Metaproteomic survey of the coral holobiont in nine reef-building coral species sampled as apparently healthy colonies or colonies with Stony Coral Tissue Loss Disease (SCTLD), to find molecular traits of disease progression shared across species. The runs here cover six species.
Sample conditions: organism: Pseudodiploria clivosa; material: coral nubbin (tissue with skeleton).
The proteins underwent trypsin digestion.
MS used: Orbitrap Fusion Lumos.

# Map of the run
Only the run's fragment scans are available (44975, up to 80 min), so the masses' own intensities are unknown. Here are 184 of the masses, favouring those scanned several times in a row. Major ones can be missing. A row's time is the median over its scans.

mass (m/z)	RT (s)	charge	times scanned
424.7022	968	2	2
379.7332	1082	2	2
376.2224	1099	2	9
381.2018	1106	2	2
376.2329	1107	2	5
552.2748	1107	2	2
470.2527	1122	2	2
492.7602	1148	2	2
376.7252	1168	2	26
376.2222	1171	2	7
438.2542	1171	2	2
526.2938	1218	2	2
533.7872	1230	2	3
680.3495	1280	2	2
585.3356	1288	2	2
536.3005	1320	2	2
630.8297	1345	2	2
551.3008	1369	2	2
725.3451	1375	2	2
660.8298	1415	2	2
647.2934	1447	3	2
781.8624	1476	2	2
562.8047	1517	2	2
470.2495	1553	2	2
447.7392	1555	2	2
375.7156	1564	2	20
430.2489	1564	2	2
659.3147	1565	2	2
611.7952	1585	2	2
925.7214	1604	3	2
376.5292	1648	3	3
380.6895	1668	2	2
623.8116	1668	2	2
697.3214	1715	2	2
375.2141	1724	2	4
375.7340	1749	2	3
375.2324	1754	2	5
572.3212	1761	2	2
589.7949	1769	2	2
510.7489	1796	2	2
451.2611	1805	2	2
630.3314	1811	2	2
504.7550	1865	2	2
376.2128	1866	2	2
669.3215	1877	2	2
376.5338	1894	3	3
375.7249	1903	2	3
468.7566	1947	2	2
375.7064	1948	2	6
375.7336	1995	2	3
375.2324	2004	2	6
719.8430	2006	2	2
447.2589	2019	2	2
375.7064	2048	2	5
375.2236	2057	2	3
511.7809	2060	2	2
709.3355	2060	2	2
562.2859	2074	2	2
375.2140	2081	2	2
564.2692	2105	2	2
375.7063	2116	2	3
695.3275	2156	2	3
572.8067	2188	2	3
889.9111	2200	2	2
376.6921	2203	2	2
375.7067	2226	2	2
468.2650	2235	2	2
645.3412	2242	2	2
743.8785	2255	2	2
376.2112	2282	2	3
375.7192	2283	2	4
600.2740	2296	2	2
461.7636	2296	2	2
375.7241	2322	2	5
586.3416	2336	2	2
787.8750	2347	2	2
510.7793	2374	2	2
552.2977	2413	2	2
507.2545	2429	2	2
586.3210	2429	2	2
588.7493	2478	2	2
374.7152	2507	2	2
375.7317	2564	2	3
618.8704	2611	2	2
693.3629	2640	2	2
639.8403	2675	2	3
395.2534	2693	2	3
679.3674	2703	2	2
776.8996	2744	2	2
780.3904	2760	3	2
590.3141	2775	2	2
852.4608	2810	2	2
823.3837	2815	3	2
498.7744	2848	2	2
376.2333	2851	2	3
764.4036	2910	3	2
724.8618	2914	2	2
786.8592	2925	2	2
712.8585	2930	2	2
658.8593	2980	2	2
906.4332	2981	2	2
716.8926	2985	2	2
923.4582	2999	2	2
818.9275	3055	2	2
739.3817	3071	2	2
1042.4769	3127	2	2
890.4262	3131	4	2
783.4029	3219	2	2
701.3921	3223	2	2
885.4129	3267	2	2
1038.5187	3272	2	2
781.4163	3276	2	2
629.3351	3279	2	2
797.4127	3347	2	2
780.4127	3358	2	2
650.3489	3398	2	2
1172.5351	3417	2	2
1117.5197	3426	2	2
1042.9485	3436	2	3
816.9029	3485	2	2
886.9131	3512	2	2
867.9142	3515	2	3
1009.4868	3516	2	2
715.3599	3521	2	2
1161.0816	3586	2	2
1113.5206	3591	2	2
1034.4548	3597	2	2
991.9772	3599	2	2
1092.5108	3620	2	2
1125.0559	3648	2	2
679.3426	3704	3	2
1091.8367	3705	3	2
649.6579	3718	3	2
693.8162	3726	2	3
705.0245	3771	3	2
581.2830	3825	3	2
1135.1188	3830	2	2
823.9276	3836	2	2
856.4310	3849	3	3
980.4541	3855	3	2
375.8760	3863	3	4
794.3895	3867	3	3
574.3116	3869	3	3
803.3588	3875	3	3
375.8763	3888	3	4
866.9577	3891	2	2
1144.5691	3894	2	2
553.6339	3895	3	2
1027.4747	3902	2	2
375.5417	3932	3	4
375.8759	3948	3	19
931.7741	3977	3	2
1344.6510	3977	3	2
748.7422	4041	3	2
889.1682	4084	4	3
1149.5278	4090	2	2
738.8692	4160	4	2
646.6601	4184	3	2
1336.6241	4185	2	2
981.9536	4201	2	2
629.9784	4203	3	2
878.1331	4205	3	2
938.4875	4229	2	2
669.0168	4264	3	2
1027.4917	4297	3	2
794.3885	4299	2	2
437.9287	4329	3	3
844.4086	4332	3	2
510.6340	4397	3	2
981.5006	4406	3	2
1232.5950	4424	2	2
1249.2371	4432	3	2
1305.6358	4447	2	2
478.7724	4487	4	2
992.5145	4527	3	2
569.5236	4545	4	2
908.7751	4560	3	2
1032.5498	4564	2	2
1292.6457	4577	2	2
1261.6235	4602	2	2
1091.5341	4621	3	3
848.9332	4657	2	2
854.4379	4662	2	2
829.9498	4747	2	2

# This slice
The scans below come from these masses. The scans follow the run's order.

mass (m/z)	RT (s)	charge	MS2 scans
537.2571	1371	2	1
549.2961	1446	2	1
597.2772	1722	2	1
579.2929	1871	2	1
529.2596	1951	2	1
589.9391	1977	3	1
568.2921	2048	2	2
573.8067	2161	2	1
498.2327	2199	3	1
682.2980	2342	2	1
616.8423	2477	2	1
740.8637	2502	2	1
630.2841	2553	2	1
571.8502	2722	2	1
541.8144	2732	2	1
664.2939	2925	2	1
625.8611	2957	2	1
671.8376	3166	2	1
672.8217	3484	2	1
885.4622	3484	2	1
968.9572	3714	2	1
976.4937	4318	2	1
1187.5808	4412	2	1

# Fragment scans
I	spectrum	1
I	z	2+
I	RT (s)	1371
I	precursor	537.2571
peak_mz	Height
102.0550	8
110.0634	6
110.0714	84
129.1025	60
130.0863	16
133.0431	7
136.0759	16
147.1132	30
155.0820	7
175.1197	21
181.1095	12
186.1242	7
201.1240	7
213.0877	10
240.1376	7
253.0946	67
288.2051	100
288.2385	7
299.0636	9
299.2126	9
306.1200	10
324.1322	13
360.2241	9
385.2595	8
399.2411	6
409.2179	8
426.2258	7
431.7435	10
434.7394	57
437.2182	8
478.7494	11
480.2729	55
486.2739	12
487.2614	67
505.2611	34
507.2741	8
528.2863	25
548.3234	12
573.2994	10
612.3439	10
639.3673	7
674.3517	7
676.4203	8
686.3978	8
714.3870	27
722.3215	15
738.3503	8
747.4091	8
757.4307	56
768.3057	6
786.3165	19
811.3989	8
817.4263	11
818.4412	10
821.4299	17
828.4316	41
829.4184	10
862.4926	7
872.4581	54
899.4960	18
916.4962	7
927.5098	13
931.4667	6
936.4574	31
Proposed sequence: HDAIM[Oxidation]SDLR
Match confidence: secure, 99%
Peak annotations:
y1	175.1197
y2	288.2051
y7	821.4299
y8	936.4574
b2	253.0946
b3	324.1322
b4	437.2182
b7	786.3165
y5-CH4SO	573.2994
y7-CH4SO	757.4307
y8-CH4SO	872.4581
b3-H2O	306.1200
b7-CH4SO	722.3215
b7-H2O	768.3057
precursor-CH4SO++	505.2611
immonium H	110.0714

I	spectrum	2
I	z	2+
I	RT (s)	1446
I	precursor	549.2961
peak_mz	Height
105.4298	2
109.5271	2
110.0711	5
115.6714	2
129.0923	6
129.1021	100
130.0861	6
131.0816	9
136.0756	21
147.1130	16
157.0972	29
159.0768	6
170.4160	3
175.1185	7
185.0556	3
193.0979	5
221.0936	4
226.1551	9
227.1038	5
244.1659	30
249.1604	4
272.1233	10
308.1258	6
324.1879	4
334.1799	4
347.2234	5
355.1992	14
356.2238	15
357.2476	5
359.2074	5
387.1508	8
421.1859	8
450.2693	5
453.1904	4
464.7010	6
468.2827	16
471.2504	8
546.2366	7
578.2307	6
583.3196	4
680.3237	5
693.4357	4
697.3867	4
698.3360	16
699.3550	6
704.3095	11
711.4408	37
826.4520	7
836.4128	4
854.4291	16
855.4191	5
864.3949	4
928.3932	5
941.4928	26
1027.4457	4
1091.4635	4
Proposed sequence: GVDDPEKLPK
Match confidence: secure, 99%
Peak annotations:
y1	147.1130
y2	244.1659
y3	357.2476
y6	711.4408
y6++	356.2238
y8	941.4928
y8++	471.2504
b2	157.0972
b3	272.1233
b4	387.1508
b8	854.4291
y1-NH3	130.0861
y2-H2O	226.1551
y6-H2O	693.4357
b8-H2O	836.4128
a2	129.1021
PE internal	227.1038
PEK internal	355.1992
PEKL internal	468.2827

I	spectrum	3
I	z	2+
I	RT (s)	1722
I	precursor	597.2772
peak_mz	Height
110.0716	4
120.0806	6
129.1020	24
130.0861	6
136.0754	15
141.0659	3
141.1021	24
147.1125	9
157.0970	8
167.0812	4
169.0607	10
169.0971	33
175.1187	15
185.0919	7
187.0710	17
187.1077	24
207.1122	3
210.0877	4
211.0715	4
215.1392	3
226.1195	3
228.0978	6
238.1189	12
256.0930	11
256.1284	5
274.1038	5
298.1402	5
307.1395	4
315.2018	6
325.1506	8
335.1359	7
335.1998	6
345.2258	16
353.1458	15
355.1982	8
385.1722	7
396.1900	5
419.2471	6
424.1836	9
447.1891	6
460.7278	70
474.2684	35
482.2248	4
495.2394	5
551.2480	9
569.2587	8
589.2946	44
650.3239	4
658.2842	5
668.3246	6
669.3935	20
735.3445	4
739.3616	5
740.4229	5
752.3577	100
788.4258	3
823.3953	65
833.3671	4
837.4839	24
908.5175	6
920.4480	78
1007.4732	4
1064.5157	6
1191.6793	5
Proposed sequence: EGSPAYN[Deamidated]EGLR
Match confidence: secure, 99%
Peak annotations:
y1	175.1187
y3	345.2258
y4	474.2684
y5	589.2946
y6	752.3577
y7	823.3953
y8	920.4480
y8++	460.7278
y9	1007.4732
b2	187.0710
b3	274.1038
y9-H2O++	495.2394
b2-H2O	169.0607
b3-H2O	256.0930
b4-H2O	353.1458
b5-H2O	424.1836
PA-CO internal	141.1021
SP-CO internal	157.0970
SP-H2O internal	167.0812
PA internal	169.0971
SP internal	185.0919
SPA-H2O internal	238.1189
SPA internal	256.1284
PAYN[Deamidated] internal	447.1891
immonium Y	136.0754

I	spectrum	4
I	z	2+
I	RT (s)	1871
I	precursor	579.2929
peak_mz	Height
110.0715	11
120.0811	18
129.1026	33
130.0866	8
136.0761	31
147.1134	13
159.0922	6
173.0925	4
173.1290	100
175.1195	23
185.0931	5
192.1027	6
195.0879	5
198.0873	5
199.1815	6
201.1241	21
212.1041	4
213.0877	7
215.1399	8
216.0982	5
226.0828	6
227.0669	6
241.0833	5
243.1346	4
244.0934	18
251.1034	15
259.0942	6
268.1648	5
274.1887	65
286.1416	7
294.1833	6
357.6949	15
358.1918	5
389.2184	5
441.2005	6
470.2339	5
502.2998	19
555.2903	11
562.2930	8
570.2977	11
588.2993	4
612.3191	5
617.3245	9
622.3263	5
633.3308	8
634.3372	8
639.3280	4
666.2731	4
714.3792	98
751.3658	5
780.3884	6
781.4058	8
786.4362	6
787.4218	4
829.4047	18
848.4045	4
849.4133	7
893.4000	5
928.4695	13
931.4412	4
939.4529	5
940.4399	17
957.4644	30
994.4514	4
Proposed sequence: TVQDPDLN[Deamidated]VR
Match confidence: secure, 99%
Peak annotations:
y1	175.1195
y2	274.1887
y3	389.2184
y4	502.2998
y5	617.3245
y6	714.3792
y6++	357.6949
y7	829.4047
y8	957.4644
b2	201.1241
y8-H2O	939.4529
y8-NH3	940.4399
y8-H2O++	470.2339
b7-H2O	751.3658
a2	173.1290
precursor-H2O++	570.2977
DP-CO internal	185.0931
DP internal	213.0877
QD-CO internal	216.0982
QD internal	244.0934
DPDL internal	441.2005

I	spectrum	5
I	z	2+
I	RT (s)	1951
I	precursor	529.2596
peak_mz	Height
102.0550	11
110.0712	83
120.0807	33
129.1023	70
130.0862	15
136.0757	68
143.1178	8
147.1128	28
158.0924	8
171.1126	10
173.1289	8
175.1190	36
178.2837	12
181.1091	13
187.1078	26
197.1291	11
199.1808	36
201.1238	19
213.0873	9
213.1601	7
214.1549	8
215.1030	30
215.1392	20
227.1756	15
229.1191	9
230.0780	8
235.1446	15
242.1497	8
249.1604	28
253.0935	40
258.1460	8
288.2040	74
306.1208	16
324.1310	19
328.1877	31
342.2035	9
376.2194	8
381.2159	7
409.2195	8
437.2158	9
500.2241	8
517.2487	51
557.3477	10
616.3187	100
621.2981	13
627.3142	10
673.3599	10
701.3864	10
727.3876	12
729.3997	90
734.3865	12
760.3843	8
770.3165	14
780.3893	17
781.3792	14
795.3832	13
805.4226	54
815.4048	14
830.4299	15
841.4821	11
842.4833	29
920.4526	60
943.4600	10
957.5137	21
Compared with scan 1, this peptide measures about 16.00 Da lighter. Recurring here: scan 1's b2, b3, b4, y1 and y2. Moved by the same mass: scan 1's b7 to 770.3165, y7 to 805.4226, y8 to 920.4526.
Proposed sequence: HDAIMSDLR
Match confidence: secure, 99%
Peak annotations:
y1	175.1190
y2	288.2040
y5	621.2981
y6	734.3865
y7	805.4226
y8	920.4526
b2	253.0935
b3	324.1310
b4	437.2158
b7	770.3165
y1-NH3	158.0924
b3-H2O	306.1208
a4	409.2195
immonium H	110.0712

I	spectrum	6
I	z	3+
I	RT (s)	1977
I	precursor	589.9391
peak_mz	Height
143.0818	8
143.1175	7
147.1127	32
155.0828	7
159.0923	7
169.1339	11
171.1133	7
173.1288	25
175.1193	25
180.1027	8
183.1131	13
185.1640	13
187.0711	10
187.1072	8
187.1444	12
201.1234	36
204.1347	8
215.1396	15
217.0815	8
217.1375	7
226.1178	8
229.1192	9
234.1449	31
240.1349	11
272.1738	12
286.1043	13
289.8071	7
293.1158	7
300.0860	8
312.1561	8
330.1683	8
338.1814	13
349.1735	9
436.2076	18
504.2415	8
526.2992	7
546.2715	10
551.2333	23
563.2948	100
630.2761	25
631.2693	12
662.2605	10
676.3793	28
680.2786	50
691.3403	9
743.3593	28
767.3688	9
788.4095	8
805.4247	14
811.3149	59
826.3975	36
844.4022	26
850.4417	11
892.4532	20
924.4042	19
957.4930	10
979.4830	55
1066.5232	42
Proposed sequence: KQEEDLTLMEDSN[Deamidated]SK
Match confidence: secure, 99%
Peak annotations:
y1	147.1127
y2	234.1449
y3	349.1735
y4	436.2076
y5	551.2333
y6	680.2786
y7	811.3149
y8	924.4042
b5	630.2761
b6	743.3593
b7	844.4022
b8	957.4930
y6-H2O	662.2605
b2-NH3	240.1349
b7-H2O	826.3975
DLT-H2O internal	312.1561
DLT internal	330.1683

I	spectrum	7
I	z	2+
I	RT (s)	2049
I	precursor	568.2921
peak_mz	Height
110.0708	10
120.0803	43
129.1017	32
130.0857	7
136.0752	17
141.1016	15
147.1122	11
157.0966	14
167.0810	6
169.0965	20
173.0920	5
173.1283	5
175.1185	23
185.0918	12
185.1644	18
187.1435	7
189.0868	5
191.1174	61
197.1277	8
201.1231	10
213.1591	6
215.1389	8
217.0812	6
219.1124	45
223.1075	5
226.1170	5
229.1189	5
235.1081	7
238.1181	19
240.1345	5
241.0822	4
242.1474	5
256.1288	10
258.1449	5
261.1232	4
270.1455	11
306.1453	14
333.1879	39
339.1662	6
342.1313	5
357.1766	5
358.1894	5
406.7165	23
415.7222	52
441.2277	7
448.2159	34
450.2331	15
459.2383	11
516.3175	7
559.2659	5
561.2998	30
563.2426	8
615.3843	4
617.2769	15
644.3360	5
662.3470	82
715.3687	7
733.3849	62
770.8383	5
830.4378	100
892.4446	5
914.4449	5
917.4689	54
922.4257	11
Proposed sequence: AFSPATIN[Deamidated]TGR
Match confidence: secure, 99%
Peak annotations:
y1	175.1185
y3	333.1879
y4	448.2159
y5	561.2998
y6	662.3470
y7	733.3849
y8	830.4378
y8++	415.7222
y9	917.4689
y9++	459.2383
b2	219.1124
b3	306.1453
y6-H2O	644.3360
y7-H2O	715.3687
y7-H2O++	358.1894
y8-H2O++	406.7165
y9-H2O++	450.2331
a2	191.1174
PA-CO internal	141.1016
SP-CO internal	157.0966
SP-H2O internal	167.0810
PA internal	169.0965
AT internal	173.0920
SP internal	185.0918
TI-CO internal	187.1435
N[Deamidated]T-CO internal	189.0868
TI-H2O internal	197.1277
IN[Deamidated]-CO internal	201.1231
TI internal	215.1389
N[Deamidated]T internal	217.0812
IN[Deamidated] internal	229.1189
FS internal	235.1081
SPA-H2O internal	238.1181
SPA internal	256.1288
PAT internal	270.1455
SPAT internal	357.1766
immonium F	120.0803

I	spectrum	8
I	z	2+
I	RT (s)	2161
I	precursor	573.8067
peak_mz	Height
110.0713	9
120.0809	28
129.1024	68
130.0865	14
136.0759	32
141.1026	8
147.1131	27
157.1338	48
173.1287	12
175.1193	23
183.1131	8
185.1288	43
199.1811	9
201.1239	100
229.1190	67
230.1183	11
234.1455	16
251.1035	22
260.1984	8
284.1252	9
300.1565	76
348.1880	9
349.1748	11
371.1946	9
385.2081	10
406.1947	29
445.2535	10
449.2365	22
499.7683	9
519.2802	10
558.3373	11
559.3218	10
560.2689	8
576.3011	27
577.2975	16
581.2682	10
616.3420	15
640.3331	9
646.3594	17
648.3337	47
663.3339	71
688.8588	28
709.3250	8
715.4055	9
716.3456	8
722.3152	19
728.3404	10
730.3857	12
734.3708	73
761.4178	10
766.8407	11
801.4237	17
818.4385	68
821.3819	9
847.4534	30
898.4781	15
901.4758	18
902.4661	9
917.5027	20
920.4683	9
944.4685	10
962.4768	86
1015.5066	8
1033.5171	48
Proposed sequence: IAN[Deamidated]LASGLGSDK
Match confidence: secure, 99%
Peak annotations:
y1	147.1131
y3	349.1748
y4	406.1947
y5	519.2802
y6	576.3011
y7	663.3339
y8	734.3708
y9	847.4534
y10	962.4768
y11	1033.5171
b2	185.1288
b3	300.1565
y1-H2O	129.1024
y1-NH3	130.0865
y10-H2O	944.4685
y11-H2O	1015.5066
a2	157.1338
N[Deamidated]L-CO internal	201.1239
N[Deamidated]L internal	229.1190
AN[Deamidated]LA internal	371.1946

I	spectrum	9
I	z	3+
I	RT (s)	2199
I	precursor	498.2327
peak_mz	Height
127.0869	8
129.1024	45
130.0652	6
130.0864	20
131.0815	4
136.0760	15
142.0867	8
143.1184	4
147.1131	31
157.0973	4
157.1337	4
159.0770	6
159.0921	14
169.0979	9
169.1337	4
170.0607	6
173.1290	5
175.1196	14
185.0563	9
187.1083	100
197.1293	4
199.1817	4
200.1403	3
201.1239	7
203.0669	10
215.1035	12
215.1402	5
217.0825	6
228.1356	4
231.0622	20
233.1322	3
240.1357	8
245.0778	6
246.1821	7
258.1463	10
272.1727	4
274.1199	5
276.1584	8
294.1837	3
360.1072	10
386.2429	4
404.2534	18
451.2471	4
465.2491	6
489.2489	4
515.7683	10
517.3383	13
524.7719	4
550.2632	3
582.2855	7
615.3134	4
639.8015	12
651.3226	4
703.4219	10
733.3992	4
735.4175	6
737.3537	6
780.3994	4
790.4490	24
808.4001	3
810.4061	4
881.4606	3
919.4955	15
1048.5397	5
Proposed sequence: none found

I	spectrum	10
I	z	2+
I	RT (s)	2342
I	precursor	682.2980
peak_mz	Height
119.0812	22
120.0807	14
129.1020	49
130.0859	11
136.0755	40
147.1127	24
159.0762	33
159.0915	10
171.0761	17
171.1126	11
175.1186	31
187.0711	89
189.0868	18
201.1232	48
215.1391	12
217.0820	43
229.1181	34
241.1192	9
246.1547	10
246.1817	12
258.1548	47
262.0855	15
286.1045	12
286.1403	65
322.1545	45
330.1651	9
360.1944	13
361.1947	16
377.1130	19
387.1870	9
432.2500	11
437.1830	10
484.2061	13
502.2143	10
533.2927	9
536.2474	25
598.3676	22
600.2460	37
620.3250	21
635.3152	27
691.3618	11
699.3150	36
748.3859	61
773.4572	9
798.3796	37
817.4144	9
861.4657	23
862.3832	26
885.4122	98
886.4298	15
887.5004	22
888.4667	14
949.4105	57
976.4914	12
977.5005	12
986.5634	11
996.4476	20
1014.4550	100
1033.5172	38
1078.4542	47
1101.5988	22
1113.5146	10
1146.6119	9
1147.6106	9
Proposed sequence: N[Deamidated]AVESYVYDM[Oxidation]R
Match confidence: secure, 98%
Peak annotations:
y1	175.1186
y2	322.1545
y3	437.1830
y4	600.2460
y5	699.3150
y6	862.3832
y7	949.4105
y8	1078.4542
b2	187.0711
b3	286.1403
b5	502.2143
y2-CH4SO	258.1548
y4-CH4SO	536.2474
y5-CH4SO	635.3152
y6-CH4SO	798.3796
y7-CH4SO	885.4122
y8-CH4SO	1014.4550
b5-H2O	484.2061
a2	159.0762
AVES internal	387.1870
immonium Y	136.0755

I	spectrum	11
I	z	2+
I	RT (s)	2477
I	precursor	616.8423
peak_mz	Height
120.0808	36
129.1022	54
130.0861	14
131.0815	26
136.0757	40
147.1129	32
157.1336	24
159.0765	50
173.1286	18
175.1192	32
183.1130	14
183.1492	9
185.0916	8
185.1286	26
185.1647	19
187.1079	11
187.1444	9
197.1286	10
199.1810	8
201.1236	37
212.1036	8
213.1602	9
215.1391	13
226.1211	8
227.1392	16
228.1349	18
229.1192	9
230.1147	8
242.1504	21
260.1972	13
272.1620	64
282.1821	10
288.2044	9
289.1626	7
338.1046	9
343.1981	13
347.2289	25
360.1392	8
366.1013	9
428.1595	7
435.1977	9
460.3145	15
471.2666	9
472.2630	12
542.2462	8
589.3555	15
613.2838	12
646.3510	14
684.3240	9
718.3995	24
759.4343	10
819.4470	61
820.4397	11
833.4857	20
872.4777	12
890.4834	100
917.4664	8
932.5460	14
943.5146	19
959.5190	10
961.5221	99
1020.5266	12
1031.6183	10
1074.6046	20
Proposed sequence: SALAATEELSIK
Match confidence: secure, 99%
Peak annotations:
y1	147.1129
y2	260.1972
y3	347.2289
y4	460.3145
y5	589.3555
y6	718.3995
y7	819.4470
y8	890.4834
y9	961.5221
y10	1074.6046
b2	159.0765
b3	272.1620
b4	343.1981
y1-H2O	129.1022
y1-NH3	130.0861
y8-H2O	872.4777
y9-H2O	943.5146
y9-H2O++	472.2630
a2	131.0815
AL-CO internal	157.1336
LS-CO internal	173.1286
LS-H2O internal	183.1130
AL internal	185.1286
LS internal	201.1236
TEE internal	360.1392

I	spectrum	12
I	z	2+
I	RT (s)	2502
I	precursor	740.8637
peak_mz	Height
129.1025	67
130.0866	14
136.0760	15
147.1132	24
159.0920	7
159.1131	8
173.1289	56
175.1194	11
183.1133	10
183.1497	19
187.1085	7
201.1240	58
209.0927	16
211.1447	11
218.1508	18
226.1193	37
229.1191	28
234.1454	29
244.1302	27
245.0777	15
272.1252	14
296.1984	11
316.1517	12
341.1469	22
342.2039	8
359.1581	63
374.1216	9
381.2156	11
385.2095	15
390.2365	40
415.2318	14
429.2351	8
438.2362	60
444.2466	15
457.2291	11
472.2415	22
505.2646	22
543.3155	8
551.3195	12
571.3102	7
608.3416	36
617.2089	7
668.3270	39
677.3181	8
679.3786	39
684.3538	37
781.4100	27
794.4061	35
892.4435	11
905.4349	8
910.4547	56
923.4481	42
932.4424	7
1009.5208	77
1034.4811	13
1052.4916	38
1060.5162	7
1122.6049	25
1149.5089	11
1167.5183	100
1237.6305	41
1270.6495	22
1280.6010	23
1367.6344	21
Proposed sequence: LSIN[Deamidated]EEN[Deamidated]AGIGYAK
Match confidence: secure, 98%
Peak annotations:
y1	147.1132
y2	218.1508
y3	381.2156
y4	438.2362
y5	551.3195
y6	608.3416
y7	679.3786
y8	794.4061
y9	923.4481
y10	1052.4916
y11	1167.5183
y12	1280.6010
y13	1367.6344
b2	201.1240
b4	429.2351
y1-H2O	129.1025
y1-NH3	130.0866
y9-H2O	905.4349
y10-H2O	1034.4811
y11-H2O	1149.5089
b2-H2O	183.1133
b3-H2O	296.1984
a2	173.1289
IN[Deamidated] internal	229.1191
N[Deamidated]E internal	245.0777
SIN[Deamidated] internal	316.1517
N[Deamidated]EE internal	374.1216
immonium Y	136.0760

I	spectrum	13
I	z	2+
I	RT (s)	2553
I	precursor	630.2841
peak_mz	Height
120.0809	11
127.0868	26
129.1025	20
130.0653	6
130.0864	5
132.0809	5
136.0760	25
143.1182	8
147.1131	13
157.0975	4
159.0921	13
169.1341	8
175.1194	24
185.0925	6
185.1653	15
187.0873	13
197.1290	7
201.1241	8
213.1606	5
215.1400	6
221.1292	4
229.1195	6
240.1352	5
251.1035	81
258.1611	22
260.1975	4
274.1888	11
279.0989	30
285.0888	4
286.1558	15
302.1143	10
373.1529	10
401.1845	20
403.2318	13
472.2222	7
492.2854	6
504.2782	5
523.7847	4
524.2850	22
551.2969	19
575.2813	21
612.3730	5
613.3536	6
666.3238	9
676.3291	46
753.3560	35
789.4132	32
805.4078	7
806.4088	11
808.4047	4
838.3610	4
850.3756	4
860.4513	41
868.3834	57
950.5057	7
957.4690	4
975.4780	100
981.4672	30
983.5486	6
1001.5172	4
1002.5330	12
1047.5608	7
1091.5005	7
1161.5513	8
Proposed sequence: DYLN[Deamidated]SDSAFAR
Match confidence: secure, 99%
Peak annotations:
y1	175.1194
y5	551.2969
y6	666.3238
y7	753.3560
y8	868.3834
y9	981.4672
b2	279.0989
y8-H2O	850.3756
a2	251.1035
immonium F	120.0809
immonium Y	136.0760

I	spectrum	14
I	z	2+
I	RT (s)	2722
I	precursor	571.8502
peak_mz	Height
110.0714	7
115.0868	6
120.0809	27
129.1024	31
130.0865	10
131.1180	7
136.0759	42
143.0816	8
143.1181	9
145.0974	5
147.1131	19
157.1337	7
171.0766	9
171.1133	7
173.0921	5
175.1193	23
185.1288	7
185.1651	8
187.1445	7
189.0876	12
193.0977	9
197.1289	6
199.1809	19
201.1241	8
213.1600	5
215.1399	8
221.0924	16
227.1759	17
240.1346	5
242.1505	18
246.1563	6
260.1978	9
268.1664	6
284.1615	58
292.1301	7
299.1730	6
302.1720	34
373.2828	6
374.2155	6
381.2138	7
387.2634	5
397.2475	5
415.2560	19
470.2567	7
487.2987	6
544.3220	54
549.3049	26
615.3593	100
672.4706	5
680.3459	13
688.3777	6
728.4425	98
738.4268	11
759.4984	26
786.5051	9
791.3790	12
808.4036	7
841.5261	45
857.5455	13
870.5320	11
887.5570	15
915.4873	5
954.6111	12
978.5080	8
Proposed sequence: STLLIAGLQAR
Match confidence: secure, 99%
Peak annotations:
y1	175.1193
y2	246.1563
y3	374.2155
y4	487.2987
y5	544.3220
y6	615.3593
y7	728.4425
y8	841.5261
y9	954.6111
b2	189.0876
b3	302.1720
b4	415.2560
b2-H2O	171.0766
b3-H2O	284.1615
b4-H2O	397.2475
a4	387.2634
GL-CO internal	143.1181
IA-CO internal	157.1337
GL internal	171.1133
IA internal	185.1288
TL-CO internal	187.1445
TL-H2O internal	197.1289
LL-CO internal	199.1809
TL internal	215.1399
LL internal	227.1759
LQ internal	242.1505
GLQ internal	299.1730
Probably co-isolated: YGIQMPAFSK, 2+, precursor 571.29. Ions: y1 147.1131, b2 221.0924, y3 381.2138, y5 549.3049, y6 680.3459, y7 808.4036, y9 978.5080

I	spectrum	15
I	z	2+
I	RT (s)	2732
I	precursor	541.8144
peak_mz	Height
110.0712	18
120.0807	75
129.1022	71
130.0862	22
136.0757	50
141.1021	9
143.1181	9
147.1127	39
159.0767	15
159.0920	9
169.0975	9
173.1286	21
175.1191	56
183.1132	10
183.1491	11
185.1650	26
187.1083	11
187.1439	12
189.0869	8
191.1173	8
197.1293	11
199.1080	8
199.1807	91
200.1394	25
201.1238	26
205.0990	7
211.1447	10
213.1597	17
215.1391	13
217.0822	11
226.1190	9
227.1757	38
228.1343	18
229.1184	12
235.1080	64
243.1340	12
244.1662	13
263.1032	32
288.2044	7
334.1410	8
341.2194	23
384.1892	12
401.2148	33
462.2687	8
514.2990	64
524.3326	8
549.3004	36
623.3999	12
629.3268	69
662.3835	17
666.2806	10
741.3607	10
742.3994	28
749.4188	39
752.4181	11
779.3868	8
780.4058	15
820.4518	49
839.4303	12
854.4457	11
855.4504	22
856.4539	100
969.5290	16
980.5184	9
Proposed sequence: LLNIDIPER
Match confidence: secure, 99%
Peak annotations:
y1	175.1191
y3	401.2148
y4	514.2990
y5	629.3268
y7	856.4539
y8	969.5290
b2	227.1757
b3	341.2194
y3-NH3	384.1892
y7-NH3	839.4303
a2	199.1807

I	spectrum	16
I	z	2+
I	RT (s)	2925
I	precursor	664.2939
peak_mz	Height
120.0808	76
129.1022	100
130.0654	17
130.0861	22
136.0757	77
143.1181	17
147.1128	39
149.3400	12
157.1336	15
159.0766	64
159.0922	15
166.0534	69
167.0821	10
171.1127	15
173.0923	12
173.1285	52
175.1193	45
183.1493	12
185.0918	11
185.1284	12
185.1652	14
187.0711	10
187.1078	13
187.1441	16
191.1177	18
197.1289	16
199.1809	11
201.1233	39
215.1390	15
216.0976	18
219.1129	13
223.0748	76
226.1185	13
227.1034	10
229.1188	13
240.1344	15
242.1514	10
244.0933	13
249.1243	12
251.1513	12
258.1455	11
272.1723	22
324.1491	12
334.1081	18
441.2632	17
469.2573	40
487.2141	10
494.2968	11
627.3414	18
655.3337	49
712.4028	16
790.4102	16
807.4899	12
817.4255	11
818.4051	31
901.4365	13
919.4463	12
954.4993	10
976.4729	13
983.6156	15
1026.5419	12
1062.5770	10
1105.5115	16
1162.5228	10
Proposed sequence: AFLHWYTGEGM[Oxidation]
Match confidence: secure, 99%
Peak annotations:
y1	166.0534
y2	223.0748
b2	219.1129
b4	469.2573
b5	655.3337
b6	818.4051
b7	919.4463
b8	976.4729
b9	1105.5115
b10	1162.5228
y2-CH4SO	159.0766
y3-H2O	334.1081
b7-H2O	901.4365
a2	191.1177
a4	441.2632
a5	627.3414
GEG internal	244.0933
immonium F	120.0808
immonium Y	136.0757
immonium W	159.0922

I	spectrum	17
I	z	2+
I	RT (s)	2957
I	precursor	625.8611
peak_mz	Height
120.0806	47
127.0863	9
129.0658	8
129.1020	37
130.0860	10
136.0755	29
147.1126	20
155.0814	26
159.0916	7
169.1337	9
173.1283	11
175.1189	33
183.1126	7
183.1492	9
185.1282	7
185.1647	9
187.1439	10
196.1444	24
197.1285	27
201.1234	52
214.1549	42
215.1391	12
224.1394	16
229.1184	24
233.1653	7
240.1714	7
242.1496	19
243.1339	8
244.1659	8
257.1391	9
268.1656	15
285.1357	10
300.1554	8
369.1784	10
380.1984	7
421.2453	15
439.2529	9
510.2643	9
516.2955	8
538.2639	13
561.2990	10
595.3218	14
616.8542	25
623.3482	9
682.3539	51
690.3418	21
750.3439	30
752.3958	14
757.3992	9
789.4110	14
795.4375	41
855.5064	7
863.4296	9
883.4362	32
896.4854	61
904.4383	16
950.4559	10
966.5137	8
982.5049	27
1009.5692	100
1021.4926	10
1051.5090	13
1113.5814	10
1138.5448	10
Proposed sequence: QILTLSSLGYR
Match confidence: secure, 99%
Peak annotations:
y1	175.1189
y5	595.3218
y6	682.3539
y7	795.4375
y8	896.4854
y9	1009.5692
b2	242.1496
b2-H2O	224.1394
b4-NH3	439.2529
a2	214.1549
precursor-H2O++	616.8542
immonium Y	136.0755

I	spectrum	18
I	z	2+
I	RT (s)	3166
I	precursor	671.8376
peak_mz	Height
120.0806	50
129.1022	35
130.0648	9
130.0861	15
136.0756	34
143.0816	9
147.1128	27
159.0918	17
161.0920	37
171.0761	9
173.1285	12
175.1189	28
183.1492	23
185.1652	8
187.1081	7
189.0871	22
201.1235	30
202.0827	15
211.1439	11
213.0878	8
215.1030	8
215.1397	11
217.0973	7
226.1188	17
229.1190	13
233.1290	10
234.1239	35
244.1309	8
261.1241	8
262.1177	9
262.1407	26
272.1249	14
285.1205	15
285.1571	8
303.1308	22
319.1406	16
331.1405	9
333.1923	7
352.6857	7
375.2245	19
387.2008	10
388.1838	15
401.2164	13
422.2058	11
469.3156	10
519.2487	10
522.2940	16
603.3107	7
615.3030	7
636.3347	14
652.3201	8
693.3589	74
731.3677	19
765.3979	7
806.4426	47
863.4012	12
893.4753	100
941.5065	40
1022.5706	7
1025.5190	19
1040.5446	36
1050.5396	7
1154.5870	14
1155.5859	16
Proposed sequence: TSNFSLGNFLDK
Match confidence: secure, 99%
Peak annotations:
y1	147.1128
y2	262.1407
y3	375.2245
y4	522.2940
y5	636.3347
y6	693.3589
y7	806.4426
y8	893.4753
y9	1040.5446
y10	1154.5870
b2	189.0871
b3	303.1308
y1-H2O	129.1022
y1-NH3	130.0861
y2-H2O	244.1309
b2-H2O	171.0761
b3-H2O	285.1205
a2	161.0920
SL-CO internal	173.1285
SL internal	201.1235
SN internal	202.0827
LD internal	229.1190
NF-CO internal	234.1239
NF internal	262.1177
LGN internal	285.1571
GNF internal	319.1406
immonium F	120.0806
y10 isotope	1155.5859

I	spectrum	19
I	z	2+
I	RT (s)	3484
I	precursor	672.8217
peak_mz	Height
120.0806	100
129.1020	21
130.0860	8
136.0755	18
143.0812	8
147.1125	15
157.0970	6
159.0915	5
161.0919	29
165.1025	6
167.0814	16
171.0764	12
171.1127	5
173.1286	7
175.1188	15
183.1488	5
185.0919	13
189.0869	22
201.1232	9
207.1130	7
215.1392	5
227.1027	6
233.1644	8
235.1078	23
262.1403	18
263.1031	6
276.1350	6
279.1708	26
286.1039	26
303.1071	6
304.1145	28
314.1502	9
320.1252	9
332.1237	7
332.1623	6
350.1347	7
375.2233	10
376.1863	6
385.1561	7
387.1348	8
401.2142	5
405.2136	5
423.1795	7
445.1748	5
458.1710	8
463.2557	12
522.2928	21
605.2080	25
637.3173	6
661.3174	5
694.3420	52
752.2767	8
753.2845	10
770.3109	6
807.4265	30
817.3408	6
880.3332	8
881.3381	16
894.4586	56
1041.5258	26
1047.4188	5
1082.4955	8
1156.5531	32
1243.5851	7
Relative to scan 18, the neutral mass is about 1.97 Da heavier. Recurring here: scan 18's b2, y1, y2, y3 and y4. Moved by the same mass: that scan's y10 to 1156.5531.
Proposed sequence: TSN[Deamidated]FSLGN[Deamidated]FLDK
Match confidence: secure, 99%
Peak annotations:
y1	147.1125
y2	262.1403
y3	375.2233
y4	522.2928
y5	637.3173
y6	694.3420
y7	807.4265
y8	894.4586
y9	1041.5258
y10	1156.5531
y11	1243.5851
b2	189.0869
b3	304.1145
y1-H2O	129.1020
y1-NH3	130.0860
b2-H2O	171.0764
b3-H2O	286.1039
a2	161.0919
LG internal	171.1127
SL-CO internal	173.1286
SL internal	201.1232
FS-CO internal	207.1130
FS internal	235.1078
N[Deamidated]F internal	263.1031
GN[Deamidated]F internal	320.1252
SN[Deamidated]F-H2O internal	332.1237
SN[Deamidated]F internal	350.1347
N[Deamidated]FL internal	376.1863
FSLG internal	405.2136
immonium F	120.0806

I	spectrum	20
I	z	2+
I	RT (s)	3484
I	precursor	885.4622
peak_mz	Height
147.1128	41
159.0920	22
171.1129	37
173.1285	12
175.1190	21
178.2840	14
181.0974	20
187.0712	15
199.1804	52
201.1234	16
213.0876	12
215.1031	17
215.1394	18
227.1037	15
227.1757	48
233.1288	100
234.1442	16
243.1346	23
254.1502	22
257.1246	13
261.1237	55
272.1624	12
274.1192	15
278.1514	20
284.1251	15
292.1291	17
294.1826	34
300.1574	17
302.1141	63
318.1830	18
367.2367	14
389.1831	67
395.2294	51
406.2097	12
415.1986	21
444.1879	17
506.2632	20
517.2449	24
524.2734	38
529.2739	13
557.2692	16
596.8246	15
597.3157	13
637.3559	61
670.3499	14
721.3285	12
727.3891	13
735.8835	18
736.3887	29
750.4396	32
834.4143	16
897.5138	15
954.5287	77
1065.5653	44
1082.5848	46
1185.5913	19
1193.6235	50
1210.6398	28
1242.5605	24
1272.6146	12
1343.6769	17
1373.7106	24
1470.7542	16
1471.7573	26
Proposed sequence: LGEPYQQGFILETFK
Match confidence: secure, 99%
Peak annotations:
y1	147.1128
y2	294.1826
y3	395.2294
y4	524.2734
y5	637.3559
y6	750.4396
y7	897.5138
y8	954.5287
y9	1082.5848
y10	1210.6398
y11	1373.7106
y12	1470.7542
y12++	735.8835
b2	171.1129
b3	300.1574
y4-H2O	506.2632
y9-NH3	1065.5653
y10-NH3	1193.6235
y10-H2O++	596.8246
y10-NH3++	597.3157
a3	272.1624
GE internal	187.0712
IL-CO internal	199.1804
LE-CO internal	215.1394
EP internal	227.1037
IL internal	227.1757
PY-CO internal	233.1288
LE internal	243.1346
QQ internal	257.1246
PY internal	261.1237
GEP internal	284.1251
YQ internal	292.1291
GFI internal	318.1830
PYQ internal	389.1831
PYQQGF internal	721.3285
y12++ isotope	736.3887
y12 isotope	1471.7573

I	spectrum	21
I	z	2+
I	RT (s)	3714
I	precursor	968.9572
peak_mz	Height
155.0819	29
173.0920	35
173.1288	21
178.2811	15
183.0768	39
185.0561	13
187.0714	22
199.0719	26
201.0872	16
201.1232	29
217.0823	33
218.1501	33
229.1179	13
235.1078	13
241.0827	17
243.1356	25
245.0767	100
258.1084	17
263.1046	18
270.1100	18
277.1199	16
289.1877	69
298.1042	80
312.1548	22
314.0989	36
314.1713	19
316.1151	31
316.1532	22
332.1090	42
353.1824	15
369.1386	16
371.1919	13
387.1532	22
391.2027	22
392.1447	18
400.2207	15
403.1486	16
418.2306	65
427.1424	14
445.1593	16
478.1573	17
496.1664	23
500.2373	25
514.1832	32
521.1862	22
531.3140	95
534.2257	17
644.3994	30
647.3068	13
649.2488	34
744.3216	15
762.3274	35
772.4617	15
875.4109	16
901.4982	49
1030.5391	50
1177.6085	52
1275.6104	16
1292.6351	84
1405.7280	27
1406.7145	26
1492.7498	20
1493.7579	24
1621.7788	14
Proposed sequence: Q[Deamidated]ADESLN[Deamidated]FEEQILEAAK
Match confidence: secure, 99%
Peak annotations:
y2	218.1501
y3	289.1877
y4	418.2306
y5	531.3140
y6	644.3994
y7	772.4617
y8	901.4982
y9	1030.5391
y10	1177.6085
y11	1292.6351
y12	1405.7280
y13	1492.7498
y14	1621.7788
b2	201.0872
b3	316.1151
b4	445.1593
y2-NH3	201.1232
y4-H2O	400.2207
y11-NH3	1275.6104
b2-H2O	183.0768
b3-H2O	298.1042
b4-H2O	427.1424
b5-H2O	514.1832
a2	173.0920
AD internal	187.0714
ES-H2O internal	199.0719
ES internal	217.0823
LN[Deamidated] internal	229.1179
N[Deamidated]F-CO internal	235.1078
LE internal	243.1356
DE internal	245.0767
EQ internal	258.1084
N[Deamidated]F internal	263.1046
FE internal	277.1199
DES-H2O internal	314.0989
LEA internal	314.1713
SLN[Deamidated] internal	316.1532
DES internal	332.1090
EQI-H2O internal	353.1824
EEQ-H2O internal	369.1386
EQI internal	371.1919
EEQ internal	387.1532
N[Deamidated]FE internal	392.1447
ADES internal	403.1486
EEQI internal	500.2373
N[Deamidated]FEE internal	521.1862
y13 isotope	1493.7579

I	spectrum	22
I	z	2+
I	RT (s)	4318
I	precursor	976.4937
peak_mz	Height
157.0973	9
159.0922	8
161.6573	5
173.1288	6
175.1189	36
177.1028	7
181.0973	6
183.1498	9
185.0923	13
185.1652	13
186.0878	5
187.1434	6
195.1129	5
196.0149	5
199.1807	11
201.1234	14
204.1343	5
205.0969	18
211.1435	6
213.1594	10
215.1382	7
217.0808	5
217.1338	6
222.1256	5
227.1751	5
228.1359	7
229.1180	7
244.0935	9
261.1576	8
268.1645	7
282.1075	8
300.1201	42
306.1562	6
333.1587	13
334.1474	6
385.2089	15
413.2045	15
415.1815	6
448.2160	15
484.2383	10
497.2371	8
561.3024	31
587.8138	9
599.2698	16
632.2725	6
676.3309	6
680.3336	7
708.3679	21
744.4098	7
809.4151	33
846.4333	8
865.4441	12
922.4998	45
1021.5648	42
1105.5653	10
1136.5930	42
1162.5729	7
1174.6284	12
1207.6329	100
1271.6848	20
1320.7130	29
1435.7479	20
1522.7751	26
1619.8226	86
Proposed sequence: unidentified

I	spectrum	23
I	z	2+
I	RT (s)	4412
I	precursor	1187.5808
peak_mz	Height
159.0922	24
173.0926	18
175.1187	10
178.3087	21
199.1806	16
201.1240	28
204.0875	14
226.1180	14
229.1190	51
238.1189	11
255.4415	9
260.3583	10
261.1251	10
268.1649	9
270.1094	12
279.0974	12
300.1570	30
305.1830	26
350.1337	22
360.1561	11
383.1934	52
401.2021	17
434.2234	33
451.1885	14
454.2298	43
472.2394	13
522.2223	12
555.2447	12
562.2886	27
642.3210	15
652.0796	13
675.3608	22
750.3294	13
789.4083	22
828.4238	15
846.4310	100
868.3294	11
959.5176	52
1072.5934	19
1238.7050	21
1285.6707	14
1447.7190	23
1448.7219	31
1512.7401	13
Proposed sequence: DLATAYDIYM[Oxidation]ELIGNLQEGTK
Match confidence: secure, 99%
Peak annotations:
y3	305.1830
y4	434.2234
y5	562.2886
y6	675.3608
y7	789.4083
y8	846.4310
y9	959.5176
y10	1072.5934
b2	229.1190
b3	300.1570
b4	401.2021
b5	472.2394
b7	750.3294
y8-H2O	828.4238
b4-H2O	383.1934
b5-H2O	454.2298
a2	201.1240
AT internal	173.0926
YD internal	279.0974
AYD internal	350.1337
YDIY internal	555.2447

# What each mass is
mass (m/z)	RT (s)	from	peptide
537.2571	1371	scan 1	HDAIM[Oxidation]SDLR
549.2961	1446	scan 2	GVDDPEKLPK
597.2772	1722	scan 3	EGSPAYN[Deamidated]EGLR
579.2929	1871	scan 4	TVQDPDLN[Deamidated]VR
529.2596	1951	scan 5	HDAIMSDLR
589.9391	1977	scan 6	KQEEDLTLMEDSN[Deamidated]SK
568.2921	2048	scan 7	AFSPATIN[Deamidated]TGR
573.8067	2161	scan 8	IAN[Deamidated]LASGLGSDK
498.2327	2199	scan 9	no label
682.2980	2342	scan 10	N[Deamidated]AVESYVYDM[Oxidation]R
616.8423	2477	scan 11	SALAATEELSIK
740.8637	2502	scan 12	LSIN[Deamidated]EEN[Deamidated]AGIGYAK
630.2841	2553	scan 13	DYLN[Deamidated]SDSAFAR
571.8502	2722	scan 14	STLLIAGLQAR
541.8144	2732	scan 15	LLNIDIPER
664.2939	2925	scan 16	AFLHWYTGEGM[Oxidation]
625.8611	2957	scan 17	QILTLSSLGYR
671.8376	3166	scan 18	TSNFSLGNFLDK
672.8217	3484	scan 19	TSN[Deamidated]FSLGN[Deamidated]FLDK
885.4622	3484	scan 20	LGEPYQQGFILETFK
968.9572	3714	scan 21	Q[Deamidated]ADESLN[Deamidated]FEEQILEAAK
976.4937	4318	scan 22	no label
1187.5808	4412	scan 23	DLATAYDIYM[Oxidation]ELIGNLQEGTK